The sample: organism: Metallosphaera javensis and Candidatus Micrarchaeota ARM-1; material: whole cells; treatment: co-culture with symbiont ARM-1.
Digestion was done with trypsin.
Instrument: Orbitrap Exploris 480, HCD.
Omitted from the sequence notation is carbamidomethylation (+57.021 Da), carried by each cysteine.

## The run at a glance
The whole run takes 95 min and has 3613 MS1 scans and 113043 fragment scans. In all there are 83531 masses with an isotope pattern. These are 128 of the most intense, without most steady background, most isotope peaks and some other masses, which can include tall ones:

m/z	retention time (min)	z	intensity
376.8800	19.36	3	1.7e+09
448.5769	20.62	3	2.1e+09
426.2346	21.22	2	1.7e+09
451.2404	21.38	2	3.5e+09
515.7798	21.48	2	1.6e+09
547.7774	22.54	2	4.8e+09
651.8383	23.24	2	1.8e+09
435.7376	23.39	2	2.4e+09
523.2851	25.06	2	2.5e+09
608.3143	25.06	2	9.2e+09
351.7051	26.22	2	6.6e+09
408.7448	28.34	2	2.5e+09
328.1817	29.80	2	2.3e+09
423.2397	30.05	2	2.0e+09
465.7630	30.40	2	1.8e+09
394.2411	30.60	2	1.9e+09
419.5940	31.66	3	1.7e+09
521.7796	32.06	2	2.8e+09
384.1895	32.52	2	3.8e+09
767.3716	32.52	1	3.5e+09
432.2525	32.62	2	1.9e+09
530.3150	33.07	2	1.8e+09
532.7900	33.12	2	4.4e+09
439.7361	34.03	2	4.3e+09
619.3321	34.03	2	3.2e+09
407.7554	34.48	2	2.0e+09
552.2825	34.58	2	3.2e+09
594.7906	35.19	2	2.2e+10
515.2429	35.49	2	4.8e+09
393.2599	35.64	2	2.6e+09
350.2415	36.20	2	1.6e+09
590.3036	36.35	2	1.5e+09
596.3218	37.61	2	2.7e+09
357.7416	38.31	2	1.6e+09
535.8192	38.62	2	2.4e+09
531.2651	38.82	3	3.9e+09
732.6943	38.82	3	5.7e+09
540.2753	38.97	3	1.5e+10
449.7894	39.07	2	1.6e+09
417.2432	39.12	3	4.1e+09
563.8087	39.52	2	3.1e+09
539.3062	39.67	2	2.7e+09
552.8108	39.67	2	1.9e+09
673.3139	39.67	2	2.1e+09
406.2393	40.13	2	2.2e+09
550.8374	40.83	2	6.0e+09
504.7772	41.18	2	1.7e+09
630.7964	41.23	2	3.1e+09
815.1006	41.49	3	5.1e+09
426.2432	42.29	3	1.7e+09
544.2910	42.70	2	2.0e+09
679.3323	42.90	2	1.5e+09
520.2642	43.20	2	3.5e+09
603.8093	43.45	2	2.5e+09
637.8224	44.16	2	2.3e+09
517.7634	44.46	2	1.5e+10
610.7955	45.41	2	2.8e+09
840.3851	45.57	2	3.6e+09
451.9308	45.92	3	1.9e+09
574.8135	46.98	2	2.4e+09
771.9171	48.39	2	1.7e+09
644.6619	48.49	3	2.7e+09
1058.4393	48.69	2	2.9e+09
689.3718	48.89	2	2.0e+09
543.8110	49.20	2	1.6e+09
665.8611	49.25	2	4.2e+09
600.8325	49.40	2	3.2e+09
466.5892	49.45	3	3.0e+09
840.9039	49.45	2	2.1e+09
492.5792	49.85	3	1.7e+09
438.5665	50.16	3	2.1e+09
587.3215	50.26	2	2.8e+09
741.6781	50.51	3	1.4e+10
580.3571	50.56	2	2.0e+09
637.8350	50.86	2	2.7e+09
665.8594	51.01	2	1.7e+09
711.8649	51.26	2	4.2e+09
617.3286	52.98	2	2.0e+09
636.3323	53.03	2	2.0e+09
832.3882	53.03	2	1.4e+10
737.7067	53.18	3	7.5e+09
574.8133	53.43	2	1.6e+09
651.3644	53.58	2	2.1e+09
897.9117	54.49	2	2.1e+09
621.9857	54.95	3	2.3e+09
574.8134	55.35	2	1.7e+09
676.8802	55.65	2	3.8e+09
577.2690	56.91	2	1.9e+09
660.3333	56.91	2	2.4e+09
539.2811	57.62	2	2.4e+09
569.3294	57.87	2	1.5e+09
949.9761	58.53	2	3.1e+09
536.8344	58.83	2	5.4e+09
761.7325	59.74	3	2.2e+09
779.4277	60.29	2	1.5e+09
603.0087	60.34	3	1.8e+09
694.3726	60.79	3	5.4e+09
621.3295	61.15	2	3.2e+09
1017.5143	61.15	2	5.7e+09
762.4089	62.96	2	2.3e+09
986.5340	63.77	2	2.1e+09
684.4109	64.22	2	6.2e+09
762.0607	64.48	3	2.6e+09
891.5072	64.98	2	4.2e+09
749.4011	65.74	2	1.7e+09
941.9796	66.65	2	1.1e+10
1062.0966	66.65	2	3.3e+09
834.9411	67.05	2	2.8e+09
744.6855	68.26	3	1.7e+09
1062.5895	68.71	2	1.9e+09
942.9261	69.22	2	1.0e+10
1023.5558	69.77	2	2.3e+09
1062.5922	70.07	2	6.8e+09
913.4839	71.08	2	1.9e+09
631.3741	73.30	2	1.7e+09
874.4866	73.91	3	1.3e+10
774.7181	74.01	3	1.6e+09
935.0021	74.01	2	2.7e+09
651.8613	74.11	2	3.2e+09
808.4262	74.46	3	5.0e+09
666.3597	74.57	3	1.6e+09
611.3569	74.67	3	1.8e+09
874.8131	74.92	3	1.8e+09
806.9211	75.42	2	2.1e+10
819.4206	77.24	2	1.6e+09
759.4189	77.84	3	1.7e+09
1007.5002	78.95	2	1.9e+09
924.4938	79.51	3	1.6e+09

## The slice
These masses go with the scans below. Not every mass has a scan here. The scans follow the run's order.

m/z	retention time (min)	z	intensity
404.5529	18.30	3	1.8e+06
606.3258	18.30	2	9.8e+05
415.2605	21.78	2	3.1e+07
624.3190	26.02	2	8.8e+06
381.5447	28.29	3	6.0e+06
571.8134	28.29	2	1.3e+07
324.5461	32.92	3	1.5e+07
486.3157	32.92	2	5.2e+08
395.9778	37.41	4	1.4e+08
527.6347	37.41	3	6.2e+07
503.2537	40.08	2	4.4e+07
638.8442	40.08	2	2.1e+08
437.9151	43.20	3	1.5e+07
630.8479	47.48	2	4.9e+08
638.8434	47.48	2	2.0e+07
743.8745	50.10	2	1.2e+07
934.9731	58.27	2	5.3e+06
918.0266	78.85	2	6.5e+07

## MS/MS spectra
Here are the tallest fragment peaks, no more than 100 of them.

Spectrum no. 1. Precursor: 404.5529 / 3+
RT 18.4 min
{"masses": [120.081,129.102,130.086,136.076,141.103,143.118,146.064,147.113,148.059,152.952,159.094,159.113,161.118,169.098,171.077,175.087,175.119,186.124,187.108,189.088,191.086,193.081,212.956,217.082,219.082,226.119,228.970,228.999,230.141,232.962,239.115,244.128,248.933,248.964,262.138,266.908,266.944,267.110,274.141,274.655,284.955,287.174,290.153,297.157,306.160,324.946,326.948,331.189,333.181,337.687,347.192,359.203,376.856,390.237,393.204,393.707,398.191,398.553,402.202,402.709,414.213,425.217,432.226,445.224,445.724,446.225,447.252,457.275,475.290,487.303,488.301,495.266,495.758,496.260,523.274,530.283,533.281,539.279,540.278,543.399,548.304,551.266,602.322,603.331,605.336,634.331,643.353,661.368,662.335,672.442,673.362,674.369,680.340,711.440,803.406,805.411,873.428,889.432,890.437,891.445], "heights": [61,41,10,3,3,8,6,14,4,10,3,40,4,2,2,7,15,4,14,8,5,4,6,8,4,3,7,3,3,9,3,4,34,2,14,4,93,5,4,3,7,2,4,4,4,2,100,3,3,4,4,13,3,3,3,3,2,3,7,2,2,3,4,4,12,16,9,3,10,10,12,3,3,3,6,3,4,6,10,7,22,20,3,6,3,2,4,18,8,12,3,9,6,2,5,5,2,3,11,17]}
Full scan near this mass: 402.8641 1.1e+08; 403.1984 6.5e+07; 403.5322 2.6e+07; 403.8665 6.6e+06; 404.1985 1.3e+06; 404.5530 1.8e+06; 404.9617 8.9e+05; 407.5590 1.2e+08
Call: M[+15.9949]K[+14.0157]NFLTGKDK, 0.90
Annotation: [(147.113, "y1+"), (262.138, "y2+"), (390.237, "y3+"), (447.252, "y4+"), (548.304, "y5+"), (274.655, "y5++"), (290.153, "b2+"), (551.266, "b4+"), (129.102, "y1-H2O+"), (130.086, "y1-NH3+"), (244.128, "y2-H2O+"), (187.108, "y3-NH3++"), (402.709, "b7-H2O++"), (523.274, "a4+"), (398.553, "parent-H2O+++"), (120.081, "immonium F")]

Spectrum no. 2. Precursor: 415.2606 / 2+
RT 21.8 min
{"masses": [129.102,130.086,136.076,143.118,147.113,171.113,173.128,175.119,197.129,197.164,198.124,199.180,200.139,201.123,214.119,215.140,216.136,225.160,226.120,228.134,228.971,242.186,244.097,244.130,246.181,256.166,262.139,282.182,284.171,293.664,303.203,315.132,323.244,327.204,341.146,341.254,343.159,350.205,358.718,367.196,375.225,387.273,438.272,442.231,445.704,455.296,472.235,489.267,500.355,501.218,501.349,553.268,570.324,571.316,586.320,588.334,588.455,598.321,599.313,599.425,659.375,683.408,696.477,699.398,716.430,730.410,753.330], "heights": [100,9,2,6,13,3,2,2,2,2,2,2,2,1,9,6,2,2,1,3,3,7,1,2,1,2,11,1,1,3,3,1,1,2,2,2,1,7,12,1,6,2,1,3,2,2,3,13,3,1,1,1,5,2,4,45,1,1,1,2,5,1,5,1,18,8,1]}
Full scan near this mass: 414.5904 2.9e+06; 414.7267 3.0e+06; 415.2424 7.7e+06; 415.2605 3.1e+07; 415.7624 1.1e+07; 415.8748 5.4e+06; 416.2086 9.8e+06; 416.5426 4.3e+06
Call: IKVNEVK, 0.65; alternatively KIVNEVK, 0.10
Annotation for the leading candidate: [(147.113, "y1+"), (246.181, "y2+"), (375.225, "y3+"), (489.267, "y4+"), (588.334, "y5+"), (716.430, "y6+"), (358.718, "y6++"), (242.186, "b2+"), (341.254, "b3+"), (455.296, "b4+"), (683.408, "b6+"), (129.102, "y1-H2O+"), (130.086, "y1-NH3+"), (472.235, "y4-NH3+"), (570.324, "y5-H2O+"), (699.398, "y6-NH3+"), (350.205, "y6-NH3++"), (225.160, "b2-NH3+"), (323.244, "b3-H2O+"), (438.272, "b4-NH3+"), (214.119, "internal VN"), (343.159, "internal VNE"), (442.231, "internal VNEV")]

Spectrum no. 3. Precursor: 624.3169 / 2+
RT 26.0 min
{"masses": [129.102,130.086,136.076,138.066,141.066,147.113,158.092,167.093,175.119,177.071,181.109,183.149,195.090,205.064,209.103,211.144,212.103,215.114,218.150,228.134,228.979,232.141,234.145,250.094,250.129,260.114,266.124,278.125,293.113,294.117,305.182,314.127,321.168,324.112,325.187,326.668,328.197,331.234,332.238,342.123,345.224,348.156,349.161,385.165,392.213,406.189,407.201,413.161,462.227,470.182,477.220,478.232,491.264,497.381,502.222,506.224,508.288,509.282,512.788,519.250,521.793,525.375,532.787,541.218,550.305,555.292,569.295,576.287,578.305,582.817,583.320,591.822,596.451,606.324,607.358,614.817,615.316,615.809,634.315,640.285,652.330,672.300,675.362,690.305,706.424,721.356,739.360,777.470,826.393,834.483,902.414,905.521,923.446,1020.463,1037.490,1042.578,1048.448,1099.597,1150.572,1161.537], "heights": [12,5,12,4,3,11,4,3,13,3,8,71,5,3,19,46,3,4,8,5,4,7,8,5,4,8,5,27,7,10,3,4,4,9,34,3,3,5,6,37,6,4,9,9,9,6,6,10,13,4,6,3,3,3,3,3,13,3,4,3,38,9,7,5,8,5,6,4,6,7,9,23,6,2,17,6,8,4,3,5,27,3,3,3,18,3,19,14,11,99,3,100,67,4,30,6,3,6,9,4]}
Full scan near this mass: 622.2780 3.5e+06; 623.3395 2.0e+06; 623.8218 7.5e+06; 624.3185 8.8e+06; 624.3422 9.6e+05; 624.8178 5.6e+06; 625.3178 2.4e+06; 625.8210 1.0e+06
Call: PLNPSSPYSASK, 0.99
Annotation: [(147.113, "y1+"), (234.145, "y2+"), (305.182, "y3+"), (392.213, "y4+"), (652.330, "y6+"), (326.668, "y6++"), (739.360, "y7+"), (826.393, "y8+"), (923.446, "y9+"), (462.227, "y9++"), (1037.490, "y10+"), (519.250, "y10++"), (1150.572, "y11+"), (211.144, "b2+"), (325.187, "b3+"), (129.102, "y1-H2O+"), (130.086, "y1-NH3+"), (634.315, "y6-H2O+"), (721.356, "y7-H2O+"), (1020.463, "y10-NH3+"), (491.264, "b5-H2O+"), (183.149, "a2+"), (615.316, "parent-H2O++"), (615.809, "parent-NH3++"), (348.156, "internal SPY"), (506.224, "internal PYSAS"), (136.076, "immonium Y")]

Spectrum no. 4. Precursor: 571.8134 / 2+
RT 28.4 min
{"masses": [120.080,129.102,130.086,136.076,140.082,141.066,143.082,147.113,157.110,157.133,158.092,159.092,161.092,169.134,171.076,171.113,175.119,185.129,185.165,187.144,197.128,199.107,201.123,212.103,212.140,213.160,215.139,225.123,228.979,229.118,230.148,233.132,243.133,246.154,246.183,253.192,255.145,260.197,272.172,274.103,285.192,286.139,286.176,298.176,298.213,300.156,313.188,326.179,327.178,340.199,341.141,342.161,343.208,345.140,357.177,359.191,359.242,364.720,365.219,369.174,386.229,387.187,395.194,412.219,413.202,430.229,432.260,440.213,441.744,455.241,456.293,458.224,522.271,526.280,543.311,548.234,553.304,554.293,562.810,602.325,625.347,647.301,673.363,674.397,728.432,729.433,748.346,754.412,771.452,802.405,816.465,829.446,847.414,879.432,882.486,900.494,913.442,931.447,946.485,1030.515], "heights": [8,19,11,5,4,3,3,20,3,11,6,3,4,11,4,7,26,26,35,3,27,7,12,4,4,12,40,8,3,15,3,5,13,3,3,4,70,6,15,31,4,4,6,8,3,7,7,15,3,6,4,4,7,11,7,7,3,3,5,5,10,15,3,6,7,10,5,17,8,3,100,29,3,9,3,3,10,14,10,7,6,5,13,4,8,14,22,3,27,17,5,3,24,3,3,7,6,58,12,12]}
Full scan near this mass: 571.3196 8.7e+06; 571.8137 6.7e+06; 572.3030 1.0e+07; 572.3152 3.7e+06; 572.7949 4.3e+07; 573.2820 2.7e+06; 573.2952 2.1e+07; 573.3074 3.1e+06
Call: ELEPNKWVK, 0.85
Annotation: [(147.113, "y1+"), (246.183, "y2+"), (432.260, "y3+"), (674.397, "y5+"), (771.452, "y6+"), (386.229, "y6++"), (900.494, "y7+"), (243.133, "b2+"), (129.102, "y1-H2O+"), (130.086, "y1-NH3+"), (272.172, "y4-NH3++"), (882.486, "y7-H2O+"), (441.744, "y7-H2O++"), (225.123, "b2-H2O+"), (879.432, "b7-H2O+"), (215.139, "a2+"), (562.810, "parent-H2O++"), (159.092, "immonium W")]
Likely co-fragmented peptide: TPVVTVEEDR (2+), giving y1+ 175.119, b2+ 199.107, b3+ 298.176, y4+ 548.234, y5+ 647.301, y6+ 748.346, y7+ 847.414, y8+ 946.485

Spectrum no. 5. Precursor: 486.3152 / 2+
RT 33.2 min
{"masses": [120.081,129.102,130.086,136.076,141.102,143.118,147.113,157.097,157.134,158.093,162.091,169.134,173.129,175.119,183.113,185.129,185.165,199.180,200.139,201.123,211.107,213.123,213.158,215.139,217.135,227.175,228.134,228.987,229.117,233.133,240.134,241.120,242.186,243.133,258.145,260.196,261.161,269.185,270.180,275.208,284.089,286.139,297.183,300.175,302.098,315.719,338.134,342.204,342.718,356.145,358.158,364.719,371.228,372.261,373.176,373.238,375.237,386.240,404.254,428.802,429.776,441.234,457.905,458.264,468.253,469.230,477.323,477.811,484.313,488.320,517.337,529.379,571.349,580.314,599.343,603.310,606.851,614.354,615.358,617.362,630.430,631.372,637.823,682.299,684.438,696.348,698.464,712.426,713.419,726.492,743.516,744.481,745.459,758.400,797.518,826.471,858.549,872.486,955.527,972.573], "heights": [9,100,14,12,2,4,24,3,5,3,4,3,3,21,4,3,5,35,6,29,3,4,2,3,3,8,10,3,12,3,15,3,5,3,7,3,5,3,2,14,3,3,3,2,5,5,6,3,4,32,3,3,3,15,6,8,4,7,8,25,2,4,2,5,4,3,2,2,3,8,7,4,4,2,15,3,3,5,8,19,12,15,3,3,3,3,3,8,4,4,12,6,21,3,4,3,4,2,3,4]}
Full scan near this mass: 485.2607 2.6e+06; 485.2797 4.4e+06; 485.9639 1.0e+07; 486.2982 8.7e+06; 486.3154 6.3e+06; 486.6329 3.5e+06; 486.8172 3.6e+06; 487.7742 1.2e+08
Call: IIKESLIR, 0.95
Annotation: [(175.119, "y1+"), (488.320, "y4+"), (617.362, "y5+"), (745.459, "y6+"), (373.238, "y6++"), (858.549, "y7+"), (429.776, "y7++"), (227.175, "b2+"), (484.313, "b4+"), (571.349, "b5+"), (684.438, "b6+"), (342.718, "b6++"), (797.518, "b7+"), (158.093, "y1-NH3+"), (599.343, "y5-H2O+"), (300.175, "y5-H2O++"), (364.719, "y6-NH3++"), (199.180, "a2+"), (477.811, "parent-NH3++"), (371.228, "internal IKE"), (458.264, "internal IKES")]

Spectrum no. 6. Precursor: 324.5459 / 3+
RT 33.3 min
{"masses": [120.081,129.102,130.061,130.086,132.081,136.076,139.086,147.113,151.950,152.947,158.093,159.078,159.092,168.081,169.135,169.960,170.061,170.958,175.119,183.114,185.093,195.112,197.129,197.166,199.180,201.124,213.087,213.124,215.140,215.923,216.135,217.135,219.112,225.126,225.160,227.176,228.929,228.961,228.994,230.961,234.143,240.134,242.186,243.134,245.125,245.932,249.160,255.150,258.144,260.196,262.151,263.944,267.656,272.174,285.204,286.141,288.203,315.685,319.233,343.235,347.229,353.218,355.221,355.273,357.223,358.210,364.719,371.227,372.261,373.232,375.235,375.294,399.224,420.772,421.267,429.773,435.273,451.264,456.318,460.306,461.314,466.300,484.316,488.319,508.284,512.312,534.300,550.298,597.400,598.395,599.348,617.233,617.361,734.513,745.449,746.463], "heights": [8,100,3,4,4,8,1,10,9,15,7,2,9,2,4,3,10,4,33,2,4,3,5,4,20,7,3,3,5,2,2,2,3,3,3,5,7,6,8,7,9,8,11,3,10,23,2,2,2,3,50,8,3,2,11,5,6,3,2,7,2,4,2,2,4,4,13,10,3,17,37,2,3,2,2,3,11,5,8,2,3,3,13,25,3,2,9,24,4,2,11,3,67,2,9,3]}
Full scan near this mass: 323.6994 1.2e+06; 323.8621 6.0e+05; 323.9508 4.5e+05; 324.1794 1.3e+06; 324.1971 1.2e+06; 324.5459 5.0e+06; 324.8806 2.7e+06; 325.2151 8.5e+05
Call: IIKELSIR, 0.70; alternatively IIKESLIR, 0.05
Annotation for the leading candidate: [(175.119, "y1+"), (288.203, "y2+"), (375.235, "y3+"), (488.319, "y4+"), (617.361, "y5+"), (745.449, "y6+"), (373.232, "y6++"), (429.773, "y7++"), (227.176, "b2+"), (355.273, "b3+"), (484.316, "b4+"), (597.400, "b5+"), (158.093, "y1-NH3+"), (357.223, "y3-H2O+"), (358.210, "y3-NH3+"), (599.348, "y5-H2O+"), (364.719, "y6-NH3++"), (420.772, "y7-H2O++"), (421.267, "y7-NH3++"), (169.135, "b3-H2O++"), (466.300, "b4-H2O+"), (234.143, "b4-NH3++"), (199.180, "a2+"), (456.318, "a4+"), (353.218, "internal IKE-H2O"), (371.227, "internal IKE")]

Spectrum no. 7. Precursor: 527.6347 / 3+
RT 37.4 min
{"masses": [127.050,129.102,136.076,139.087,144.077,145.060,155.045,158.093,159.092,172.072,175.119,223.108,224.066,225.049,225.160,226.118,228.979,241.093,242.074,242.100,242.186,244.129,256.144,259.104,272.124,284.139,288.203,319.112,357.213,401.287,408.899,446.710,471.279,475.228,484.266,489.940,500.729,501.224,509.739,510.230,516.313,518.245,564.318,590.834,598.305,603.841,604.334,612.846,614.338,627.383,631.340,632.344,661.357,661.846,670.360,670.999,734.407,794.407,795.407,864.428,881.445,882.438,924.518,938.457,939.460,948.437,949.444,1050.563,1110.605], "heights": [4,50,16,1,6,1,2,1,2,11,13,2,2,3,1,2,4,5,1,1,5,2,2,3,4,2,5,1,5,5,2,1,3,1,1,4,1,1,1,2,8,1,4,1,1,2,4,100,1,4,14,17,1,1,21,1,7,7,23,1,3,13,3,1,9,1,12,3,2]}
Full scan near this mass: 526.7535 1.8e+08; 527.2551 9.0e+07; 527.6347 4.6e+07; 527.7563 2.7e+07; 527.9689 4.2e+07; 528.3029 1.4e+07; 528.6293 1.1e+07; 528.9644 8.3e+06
Call: LKDPWTGRPLLER, 0.99
Annotation: [(175.119, "y1+"), (627.383, "y5+"), (471.279, "y8++"), (564.318, "y9++"), (612.846, "y10++"), (408.899, "y10+++"), (670.360, "y11++"), (734.407, "y12++"), (489.940, "y12+++"), (242.186, "b2+"), (357.213, "b3+"), (158.093, "y1-NH3+"), (924.518, "y8-NH3+"), (1110.605, "y9-NH3+"), (603.841, "y10-H2O++"), (604.334, "y10-NH3++"), (661.357, "y11-H2O++"), (661.846, "y11-NH3++"), (225.160, "b2-NH3+"), (244.129, "internal KD"), (256.144, "internal PW-CO"), (284.139, "internal PW"), (598.305, "internal PWTGR"), (159.092, "immonium W")]

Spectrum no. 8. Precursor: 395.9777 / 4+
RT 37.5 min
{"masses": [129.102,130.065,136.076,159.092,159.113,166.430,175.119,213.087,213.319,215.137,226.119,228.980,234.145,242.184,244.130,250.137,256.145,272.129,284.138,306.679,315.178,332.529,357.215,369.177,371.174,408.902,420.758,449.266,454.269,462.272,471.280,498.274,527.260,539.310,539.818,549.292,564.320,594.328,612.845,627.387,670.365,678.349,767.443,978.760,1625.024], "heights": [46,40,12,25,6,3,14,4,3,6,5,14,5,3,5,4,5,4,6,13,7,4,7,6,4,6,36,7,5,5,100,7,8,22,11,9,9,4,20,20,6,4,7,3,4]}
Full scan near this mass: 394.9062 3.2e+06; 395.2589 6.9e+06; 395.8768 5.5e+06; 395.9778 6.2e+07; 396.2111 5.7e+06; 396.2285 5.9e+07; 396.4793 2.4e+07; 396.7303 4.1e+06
The same neutral mass as scan 7, in a different charge state and at about the same time. Recurring here: scan 7's b3+, y1+, y5+, y8++, y9++, y10++, y10+++ and y11++.
Call: LKDPWTGRPLLER, 0.99
Annotation: [(175.119, "y1+"), (627.387, "y5+"), (420.758, "y7++"), (471.280, "y8++"), (564.320, "y9++"), (612.845, "y10++"), (408.902, "y10+++"), (670.365, "y11++"), (242.184, "b2+"), (357.215, "b3+"), (454.269, "b4+"), (462.272, "y8-H2O++"), (213.087, "internal DP"), (244.130, "internal KD"), (256.145, "internal PW-CO"), (284.138, "internal PW"), (315.178, "internal TGR"), (527.260, "internal KDPW"), (159.092, "immonium W")]

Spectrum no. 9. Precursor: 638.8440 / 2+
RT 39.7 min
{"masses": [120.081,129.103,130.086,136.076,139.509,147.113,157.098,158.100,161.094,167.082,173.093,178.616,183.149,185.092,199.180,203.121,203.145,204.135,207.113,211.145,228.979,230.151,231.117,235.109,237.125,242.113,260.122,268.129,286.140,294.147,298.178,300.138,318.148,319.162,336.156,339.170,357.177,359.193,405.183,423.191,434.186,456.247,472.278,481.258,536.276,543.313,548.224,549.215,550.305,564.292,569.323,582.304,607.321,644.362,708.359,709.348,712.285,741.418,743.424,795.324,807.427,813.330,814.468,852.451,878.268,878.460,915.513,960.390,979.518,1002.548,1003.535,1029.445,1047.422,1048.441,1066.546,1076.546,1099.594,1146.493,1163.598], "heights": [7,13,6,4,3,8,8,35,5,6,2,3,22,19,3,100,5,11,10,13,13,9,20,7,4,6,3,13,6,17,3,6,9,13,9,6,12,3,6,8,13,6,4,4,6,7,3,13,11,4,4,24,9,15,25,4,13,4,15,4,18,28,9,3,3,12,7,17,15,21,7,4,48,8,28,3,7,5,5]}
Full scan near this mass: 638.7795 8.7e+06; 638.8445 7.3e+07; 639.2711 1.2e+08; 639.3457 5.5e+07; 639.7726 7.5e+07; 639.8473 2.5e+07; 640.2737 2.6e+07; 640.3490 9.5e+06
Call: LPSTAVTALEM[+15.9949]K, 0.99
Annotation: [(147.113, "y1+"), (294.147, "y2+"), (423.191, "y3+"), (536.276, "y4+"), (607.321, "y5+"), (708.359, "y6+"), (807.427, "y7+"), (878.460, "y8+"), (979.518, "y9+"), (1066.546, "y10+"), (1163.598, "y11+"), (582.304, "y11++"), (211.145, "b2+"), (298.178, "b3+"), (569.323, "b6+"), (741.418, "b8+"), (129.103, "y1-H2O+"), (130.086, "y1-NH3+"), (230.151, "y2-CH4SO+"), (359.193, "y3-CH4SO+"), (405.183, "y3-H2O+"), (472.278, "y4-CH4SO+"), (543.313, "y5-CH4SO+"), (644.362, "y6-CH4SO+"), (814.468, "y8-CH4SO+"), (915.513, "y9-CH4SO+"), (481.258, "y9-H2O++"), (1002.548, "y10-CH4SO+"), (1099.594, "y11-CH4SO+"), (550.305, "y11-CH4SO++"), (183.149, "a2+"), (242.113, "internal STA-H2O"), (260.122, "internal STA"), (268.129, "internal PST-H2O"), (286.140, "internal PST"), (357.177, "internal PSTA"), (456.247, "internal PSTAV")]

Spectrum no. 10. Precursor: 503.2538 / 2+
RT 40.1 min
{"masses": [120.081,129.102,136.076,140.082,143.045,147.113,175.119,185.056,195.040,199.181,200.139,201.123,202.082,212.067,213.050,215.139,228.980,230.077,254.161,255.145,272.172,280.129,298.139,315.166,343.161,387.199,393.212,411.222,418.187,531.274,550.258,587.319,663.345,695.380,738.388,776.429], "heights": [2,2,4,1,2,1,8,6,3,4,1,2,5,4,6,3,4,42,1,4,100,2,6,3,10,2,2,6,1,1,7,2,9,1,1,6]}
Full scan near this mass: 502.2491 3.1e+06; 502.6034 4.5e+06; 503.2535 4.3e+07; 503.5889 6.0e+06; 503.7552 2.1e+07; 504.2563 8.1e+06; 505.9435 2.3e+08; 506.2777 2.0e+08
Call: DNLIYDPR, 0.90
Annotation: [(175.119, "y1+"), (272.172, "y2+"), (387.199, "y3+"), (550.258, "y4+"), (663.345, "y5+"), (776.429, "y6+"), (230.077, "b2+"), (343.161, "b3+"), (254.161, "y2-H2O+"), (255.145, "y2-NH3+"), (212.067, "b2-H2O+"), (213.050, "b2-NH3+"), (202.082, "a2+"), (315.166, "a3+"), (136.076, "immonium Y")]

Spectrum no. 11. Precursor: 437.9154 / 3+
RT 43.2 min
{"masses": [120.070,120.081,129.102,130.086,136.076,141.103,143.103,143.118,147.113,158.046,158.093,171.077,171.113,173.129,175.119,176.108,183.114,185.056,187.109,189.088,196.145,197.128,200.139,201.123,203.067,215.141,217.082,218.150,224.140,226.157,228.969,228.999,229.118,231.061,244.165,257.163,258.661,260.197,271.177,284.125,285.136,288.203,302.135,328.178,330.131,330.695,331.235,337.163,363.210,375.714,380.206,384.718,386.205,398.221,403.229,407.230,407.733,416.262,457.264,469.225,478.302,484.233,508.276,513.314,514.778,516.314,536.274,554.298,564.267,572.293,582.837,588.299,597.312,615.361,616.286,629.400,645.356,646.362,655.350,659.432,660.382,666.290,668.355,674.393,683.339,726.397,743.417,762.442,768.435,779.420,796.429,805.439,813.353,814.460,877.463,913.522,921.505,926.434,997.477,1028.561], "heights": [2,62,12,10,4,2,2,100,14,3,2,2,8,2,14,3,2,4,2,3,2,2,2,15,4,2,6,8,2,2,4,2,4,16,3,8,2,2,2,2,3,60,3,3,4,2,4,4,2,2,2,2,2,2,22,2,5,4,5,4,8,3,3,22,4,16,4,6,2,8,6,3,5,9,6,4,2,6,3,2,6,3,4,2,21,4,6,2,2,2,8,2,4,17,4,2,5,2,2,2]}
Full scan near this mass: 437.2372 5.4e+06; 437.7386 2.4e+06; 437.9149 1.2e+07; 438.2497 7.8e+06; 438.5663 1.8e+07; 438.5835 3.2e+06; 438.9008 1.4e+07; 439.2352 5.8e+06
Call: FTK[+14.0157]YEILDIR, 0.85
Annotation: [(175.119, "y1+"), (288.203, "y2+"), (403.229, "y3+"), (516.314, "y4+"), (258.661, "y4++"), (629.400, "y5+"), (921.505, "y7+"), (582.837, "y9++"), (554.298, "b4+"), (683.339, "b5+"), (796.429, "b6+"), (158.093, "y1-NH3+"), (271.177, "y2-NH3+"), (386.205, "y3-NH3+"), (655.350, "a5+"), (768.435, "a6+"), (407.230, "internal TK[+14.0157]Y"), (536.274, "internal TK[+14.0157]YE"), (120.081, "immonium F"), (136.076, "immonium Y")]

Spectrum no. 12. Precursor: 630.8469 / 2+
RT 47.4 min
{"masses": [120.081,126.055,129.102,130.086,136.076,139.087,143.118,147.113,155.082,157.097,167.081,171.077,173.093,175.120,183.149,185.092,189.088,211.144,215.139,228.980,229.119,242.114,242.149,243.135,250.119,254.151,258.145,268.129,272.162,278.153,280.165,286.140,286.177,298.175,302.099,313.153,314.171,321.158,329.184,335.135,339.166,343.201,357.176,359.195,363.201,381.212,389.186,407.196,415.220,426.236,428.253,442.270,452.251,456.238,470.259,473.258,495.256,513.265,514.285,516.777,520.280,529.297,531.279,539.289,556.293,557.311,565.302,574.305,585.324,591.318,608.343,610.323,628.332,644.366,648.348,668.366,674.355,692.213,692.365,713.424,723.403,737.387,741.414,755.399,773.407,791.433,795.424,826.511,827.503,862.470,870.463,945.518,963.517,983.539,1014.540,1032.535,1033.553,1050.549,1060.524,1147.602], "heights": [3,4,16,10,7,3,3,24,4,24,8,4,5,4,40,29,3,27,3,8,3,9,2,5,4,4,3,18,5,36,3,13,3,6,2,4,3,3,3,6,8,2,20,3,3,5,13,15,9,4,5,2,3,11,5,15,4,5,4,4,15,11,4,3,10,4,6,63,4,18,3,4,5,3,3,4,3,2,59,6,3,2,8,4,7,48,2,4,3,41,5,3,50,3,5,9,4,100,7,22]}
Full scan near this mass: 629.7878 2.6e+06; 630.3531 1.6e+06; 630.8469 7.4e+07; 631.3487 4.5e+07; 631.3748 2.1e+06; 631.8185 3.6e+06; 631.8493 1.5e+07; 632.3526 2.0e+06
Against scan 9, the neutral mass is about 15.99 Da lighter. Recurring here: scan 9's b2+, b3+, b8+ and y1+. Shifted by that mass: that scan's y2+ to 278.153, y3+ to 407.196, y4+ to 520.280, y5+ to 591.318, y6+ to 692.365.
Call: LPSTAVTALEMK, 0.99
Annotation: [(147.113, "y1+"), (278.153, "y2+"), (407.196, "y3+"), (520.280, "y4+"), (591.318, "y5+"), (692.365, "y6+"), (791.433, "y7+"), (862.470, "y8+"), (963.517, "y9+"), (1050.549, "y10+"), (1147.602, "y11+"), (574.305, "y11++"), (211.144, "b2+"), (298.175, "b3+"), (470.259, "b5+"), (741.414, "b8+"), (983.539, "b10+"), (129.102, "y1-H2O+"), (130.086, "y1-NH3+"), (389.186, "y3-H2O+"), (674.355, "y6-H2O+"), (473.258, "y9-H2O++"), (1032.535, "y10-H2O+"), (516.777, "y10-H2O++"), (565.302, "y11-H2O++"), (280.165, "b3-H2O+"), (381.212, "b4-H2O+"), (452.251, "b5-H2O+"), (723.403, "b8-H2O+"), (183.149, "a2+"), (713.424, "a8+"), (155.082, "internal TA-H2O"), (157.097, "internal PS-CO"), (167.081, "internal PS-H2O"), (171.077, "internal ST-H2O"), (173.093, "internal TA"), (185.092, "internal PS"), (189.088, "internal ST"), (215.139, "internal LE-CO"), (243.135, "internal LE"), (254.151, "internal TAV-H2O"), (268.129, "internal PST-H2O"), (272.162, "internal TAV"), (286.140, "internal PST"), (286.177, "internal TAL"), (314.171, "internal ALE"), (357.176, "internal PSTA"), (359.195, "internal STAV"), (415.220, "internal TALE")]

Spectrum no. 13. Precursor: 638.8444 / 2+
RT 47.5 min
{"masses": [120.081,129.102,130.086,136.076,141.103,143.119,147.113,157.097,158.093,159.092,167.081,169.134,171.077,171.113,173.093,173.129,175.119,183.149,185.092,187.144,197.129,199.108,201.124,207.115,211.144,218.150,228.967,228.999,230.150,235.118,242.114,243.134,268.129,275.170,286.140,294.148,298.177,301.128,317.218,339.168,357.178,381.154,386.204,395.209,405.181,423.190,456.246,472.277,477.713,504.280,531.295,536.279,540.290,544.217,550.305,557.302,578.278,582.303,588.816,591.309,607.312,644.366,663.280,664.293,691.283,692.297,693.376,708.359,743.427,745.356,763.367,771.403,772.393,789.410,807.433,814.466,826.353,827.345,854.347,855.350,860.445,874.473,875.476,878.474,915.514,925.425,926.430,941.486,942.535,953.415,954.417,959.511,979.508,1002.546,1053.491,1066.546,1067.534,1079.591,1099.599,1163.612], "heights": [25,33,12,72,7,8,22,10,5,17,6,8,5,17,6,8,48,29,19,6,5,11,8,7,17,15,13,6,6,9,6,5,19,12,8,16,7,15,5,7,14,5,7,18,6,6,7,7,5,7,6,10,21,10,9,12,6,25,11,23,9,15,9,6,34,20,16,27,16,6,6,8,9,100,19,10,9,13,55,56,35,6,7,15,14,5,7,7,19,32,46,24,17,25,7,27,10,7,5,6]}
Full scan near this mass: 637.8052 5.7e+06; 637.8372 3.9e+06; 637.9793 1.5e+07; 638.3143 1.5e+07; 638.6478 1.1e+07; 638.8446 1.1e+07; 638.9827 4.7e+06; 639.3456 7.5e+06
Same precursor as scan 9, but 8 min later. Recurring here: that scan's y5+, y6+, y7+, y8+, y9+, y10+, y11+ and y11++.
Call: LPSTAVTALEM[+15.9949]K, 0.99
Annotation: [(147.113, "y1+"), (294.148, "y2+"), (423.190, "y3+"), (536.279, "y4+"), (607.312, "y5+"), (708.359, "y6+"), (807.433, "y7+"), (878.474, "y8+"), (979.508, "y9+"), (1066.546, "y10+"), (1163.612, "y11+"), (582.303, "y11++"), (211.144, "b2+"), (298.177, "b3+"), (129.102, "y1-H2O+"), (130.086, "y1-NH3+"), (230.150, "y2-CH4SO+"), (405.181, "y3-H2O+"), (472.277, "y4-CH4SO+"), (644.366, "y6-CH4SO+"), (743.427, "y7-CH4SO+"), (789.410, "y7-H2O+"), (395.209, "y7-H2O++"), (814.466, "y8-CH4SO+"), (860.445, "y8-H2O+"), (915.514, "y9-CH4SO+"), (1002.546, "y10-CH4SO+"), (1099.599, "y11-CH4SO+"), (550.305, "y11-CH4SO++"), (183.149, "a2+"), (268.129, "internal PST-H2O"), (286.140, "internal PST"), (357.178, "internal PSTA"), (456.246, "internal PSTAV")]

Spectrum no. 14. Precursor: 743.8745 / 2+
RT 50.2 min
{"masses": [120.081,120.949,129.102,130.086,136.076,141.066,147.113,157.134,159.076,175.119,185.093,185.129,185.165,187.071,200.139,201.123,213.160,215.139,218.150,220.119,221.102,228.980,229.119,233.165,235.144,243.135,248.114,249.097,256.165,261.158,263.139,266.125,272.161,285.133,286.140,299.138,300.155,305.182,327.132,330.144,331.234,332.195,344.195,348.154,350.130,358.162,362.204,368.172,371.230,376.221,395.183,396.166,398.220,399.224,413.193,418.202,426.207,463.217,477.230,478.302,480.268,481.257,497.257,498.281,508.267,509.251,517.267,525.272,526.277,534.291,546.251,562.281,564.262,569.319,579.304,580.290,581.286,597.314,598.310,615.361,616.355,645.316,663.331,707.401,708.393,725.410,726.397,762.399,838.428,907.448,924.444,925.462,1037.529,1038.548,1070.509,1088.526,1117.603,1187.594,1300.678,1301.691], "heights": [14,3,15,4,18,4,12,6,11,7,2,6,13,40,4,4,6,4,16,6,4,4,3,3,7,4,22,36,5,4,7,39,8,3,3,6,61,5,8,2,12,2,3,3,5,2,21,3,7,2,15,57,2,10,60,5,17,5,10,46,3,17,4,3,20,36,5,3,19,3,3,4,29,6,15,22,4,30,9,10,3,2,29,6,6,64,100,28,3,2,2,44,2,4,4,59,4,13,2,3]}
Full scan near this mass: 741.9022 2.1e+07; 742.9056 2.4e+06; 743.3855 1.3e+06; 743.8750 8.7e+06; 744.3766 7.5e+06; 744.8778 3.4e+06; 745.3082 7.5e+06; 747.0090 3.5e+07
Call: GELVYYVVSDGSAK, 0.99
Annotation: [(147.113, "y1+"), (218.150, "y2+"), (305.182, "y3+"), (362.204, "y4+"), (477.230, "y5+"), (564.262, "y6+"), (663.331, "y7+"), (762.399, "y8+"), (925.462, "y9+"), (1088.526, "y10+"), (1187.594, "y11+"), (1300.678, "y12+"), (187.071, "b2+"), (300.155, "b3+"), (399.224, "b4+"), (562.281, "b5+"), (129.102, "y1-H2O+"), (130.086, "y1-NH3+"), (200.139, "y2-H2O+"), (201.123, "y2-NH3+"), (344.195, "y4-H2O+"), (546.251, "y6-H2O+"), (645.316, "y7-H2O+"), (907.448, "y9-H2O+"), (1070.509, "y10-H2O+"), (159.076, "a2+"), (272.161, "a3+"), (371.230, "a4+"), (534.291, "a5+"), (376.221, "internal LVY"), (525.272, "internal VYYV"), (136.076, "immonium Y"), (1301.691, "y12+ iso1")]

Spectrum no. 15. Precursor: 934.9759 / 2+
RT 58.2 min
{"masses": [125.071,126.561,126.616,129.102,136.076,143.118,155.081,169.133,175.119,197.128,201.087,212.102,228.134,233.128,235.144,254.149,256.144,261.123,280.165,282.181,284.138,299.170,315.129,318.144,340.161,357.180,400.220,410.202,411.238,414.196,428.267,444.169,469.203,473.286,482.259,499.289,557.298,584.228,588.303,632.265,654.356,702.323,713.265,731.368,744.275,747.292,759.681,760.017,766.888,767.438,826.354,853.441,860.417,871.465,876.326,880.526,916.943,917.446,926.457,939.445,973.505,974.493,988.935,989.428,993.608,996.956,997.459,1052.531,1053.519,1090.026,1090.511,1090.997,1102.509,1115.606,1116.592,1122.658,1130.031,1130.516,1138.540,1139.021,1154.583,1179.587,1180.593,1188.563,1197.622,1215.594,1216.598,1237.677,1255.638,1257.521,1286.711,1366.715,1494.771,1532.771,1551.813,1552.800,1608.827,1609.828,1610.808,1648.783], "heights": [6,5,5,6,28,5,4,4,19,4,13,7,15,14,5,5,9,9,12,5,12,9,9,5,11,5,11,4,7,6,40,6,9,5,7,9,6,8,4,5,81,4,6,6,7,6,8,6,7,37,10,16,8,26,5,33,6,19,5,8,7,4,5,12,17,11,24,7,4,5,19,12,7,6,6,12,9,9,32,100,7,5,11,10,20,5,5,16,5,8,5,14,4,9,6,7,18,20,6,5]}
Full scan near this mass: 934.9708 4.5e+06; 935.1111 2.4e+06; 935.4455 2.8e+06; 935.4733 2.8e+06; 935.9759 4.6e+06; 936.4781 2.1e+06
Call: YPGGQEDEILLPEPGVR, 0.99
Annotation: [(175.119, "y1+"), (428.267, "y4+"), (557.298, "y5+"), (654.356, "y6+"), (767.438, "y7+"), (880.526, "y8+"), (993.608, "y9+"), (1122.658, "y10+"), (1237.677, "y11+"), (1366.715, "y12+"), (1494.771, "y13+"), (1551.813, "y14+"), (1608.827, "y15+"), (853.441, "y16++"), (261.123, "b2+"), (318.144, "b3+"), (632.265, "b6+"), (747.292, "b7+"), (876.326, "b8+"), (989.428, "b9+"), (1102.509, "b10+"), (1215.594, "b11+"), (411.238, "y4-NH3+"), (233.128, "a2+"), (926.457, "parent-NH3++"), (212.102, "internal PGG"), (254.149, "internal PGV"), (315.129, "internal GQE"), (340.161, "internal PGGQ"), (469.203, "internal PGGQE"), (584.228, "internal PGGQED"), (136.076, "immonium Y"), (1216.598, "b11+ iso1"), (1609.828, "y15+ iso1")]

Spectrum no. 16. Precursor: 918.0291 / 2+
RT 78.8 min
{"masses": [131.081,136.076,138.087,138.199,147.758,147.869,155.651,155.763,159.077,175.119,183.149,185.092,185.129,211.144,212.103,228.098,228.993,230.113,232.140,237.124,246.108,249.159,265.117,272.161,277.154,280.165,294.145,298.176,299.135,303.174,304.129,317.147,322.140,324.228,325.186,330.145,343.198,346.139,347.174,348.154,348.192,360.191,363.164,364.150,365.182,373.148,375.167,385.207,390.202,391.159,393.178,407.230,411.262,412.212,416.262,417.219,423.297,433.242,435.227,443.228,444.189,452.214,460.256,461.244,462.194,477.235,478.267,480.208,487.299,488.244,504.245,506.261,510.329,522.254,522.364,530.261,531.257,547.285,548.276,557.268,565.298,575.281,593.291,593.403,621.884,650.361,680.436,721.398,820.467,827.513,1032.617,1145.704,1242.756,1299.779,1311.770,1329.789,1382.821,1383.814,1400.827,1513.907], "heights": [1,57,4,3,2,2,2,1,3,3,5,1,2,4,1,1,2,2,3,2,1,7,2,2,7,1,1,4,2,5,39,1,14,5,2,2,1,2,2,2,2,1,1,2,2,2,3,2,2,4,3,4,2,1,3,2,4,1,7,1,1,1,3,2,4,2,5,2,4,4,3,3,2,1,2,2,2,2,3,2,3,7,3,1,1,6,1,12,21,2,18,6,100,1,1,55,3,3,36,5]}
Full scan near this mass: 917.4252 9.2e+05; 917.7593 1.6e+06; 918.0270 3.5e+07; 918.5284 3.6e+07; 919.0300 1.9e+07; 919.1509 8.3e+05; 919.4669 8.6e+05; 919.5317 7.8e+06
Call: GTYLASPILVVAYALAGR, 0.99
Annotation: [(175.119, "y1+"), (232.140, "y2+"), (303.174, "y3+"), (416.262, "y4+"), (487.299, "y5+"), (650.361, "y6+"), (721.398, "y7+"), (820.467, "y8+"), (1032.617, "y10+"), (1145.704, "y11+"), (1242.756, "y12+"), (621.884, "y12++"), (1329.789, "y13+"), (1400.827, "y14+"), (1513.907, "y15+"), (159.077, "b2+"), (322.140, "b3+"), (435.227, "b4+"), (506.261, "b5+"), (593.291, "b6+"), (1311.770, "y13-H2O+"), (1382.821, "y14-H2O+"), (304.129, "b3-H2O+"), (575.281, "b6-H2O+"), (131.081, "a2+"), (294.145, "a3+"), (407.230, "a4+"), (478.267, "a5+"), (565.298, "a6+"), (183.149, "internal PI-CO"), (185.092, "internal SP"), (185.129, "internal LA"), (211.144, "internal PI"), (237.124, "internal TY-CO"), (249.159, "internal YL-CO"), (265.117, "internal TY"), (272.161, "internal LAS"), (277.154, "internal YL"), (280.165, "internal SPI-H2O"), (298.176, "internal SPI"), (324.228, "internal PIL"), (348.192, "internal YLA"), (411.262, "internal SPIL"), (423.297, "internal PILV"), (433.242, "internal VVAY"), (522.364, "internal PILVV"), (593.403, "internal PILVVA"), (136.076, "immonium Y"), (1383.814, "y14-H2O+ iso1")]

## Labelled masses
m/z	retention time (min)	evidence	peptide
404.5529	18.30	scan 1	M[+15.9949]K[+14.0157]NFLTGKDK
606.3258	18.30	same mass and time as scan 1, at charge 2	M[+15.9949]K[+14.0157]NFLTGKDK
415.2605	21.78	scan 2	IKVNEVK (uncertain)
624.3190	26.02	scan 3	PLNPSSPYSASK
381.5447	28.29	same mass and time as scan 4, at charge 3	ELEPNKWVK
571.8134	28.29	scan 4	ELEPNKWVK
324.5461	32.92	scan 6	IIKELSIR (uncertain)
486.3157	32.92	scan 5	IIKESLIR
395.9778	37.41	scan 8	LKDPWTGRPLLER
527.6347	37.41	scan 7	LKDPWTGRPLLER
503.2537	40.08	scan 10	DNLIYDPR
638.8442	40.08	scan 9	LPSTAVTALEM[+15.9949]K
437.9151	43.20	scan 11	FTK[+14.0157]YEILDIR
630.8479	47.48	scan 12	LPSTAVTALEMK
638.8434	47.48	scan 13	LPSTAVTALEM[+15.9949]K
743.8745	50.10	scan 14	GELVYYVVSDGSAK
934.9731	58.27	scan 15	YPGGQEDEILLPEPGVR
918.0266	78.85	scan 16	GTYLASPILVVAYALAGR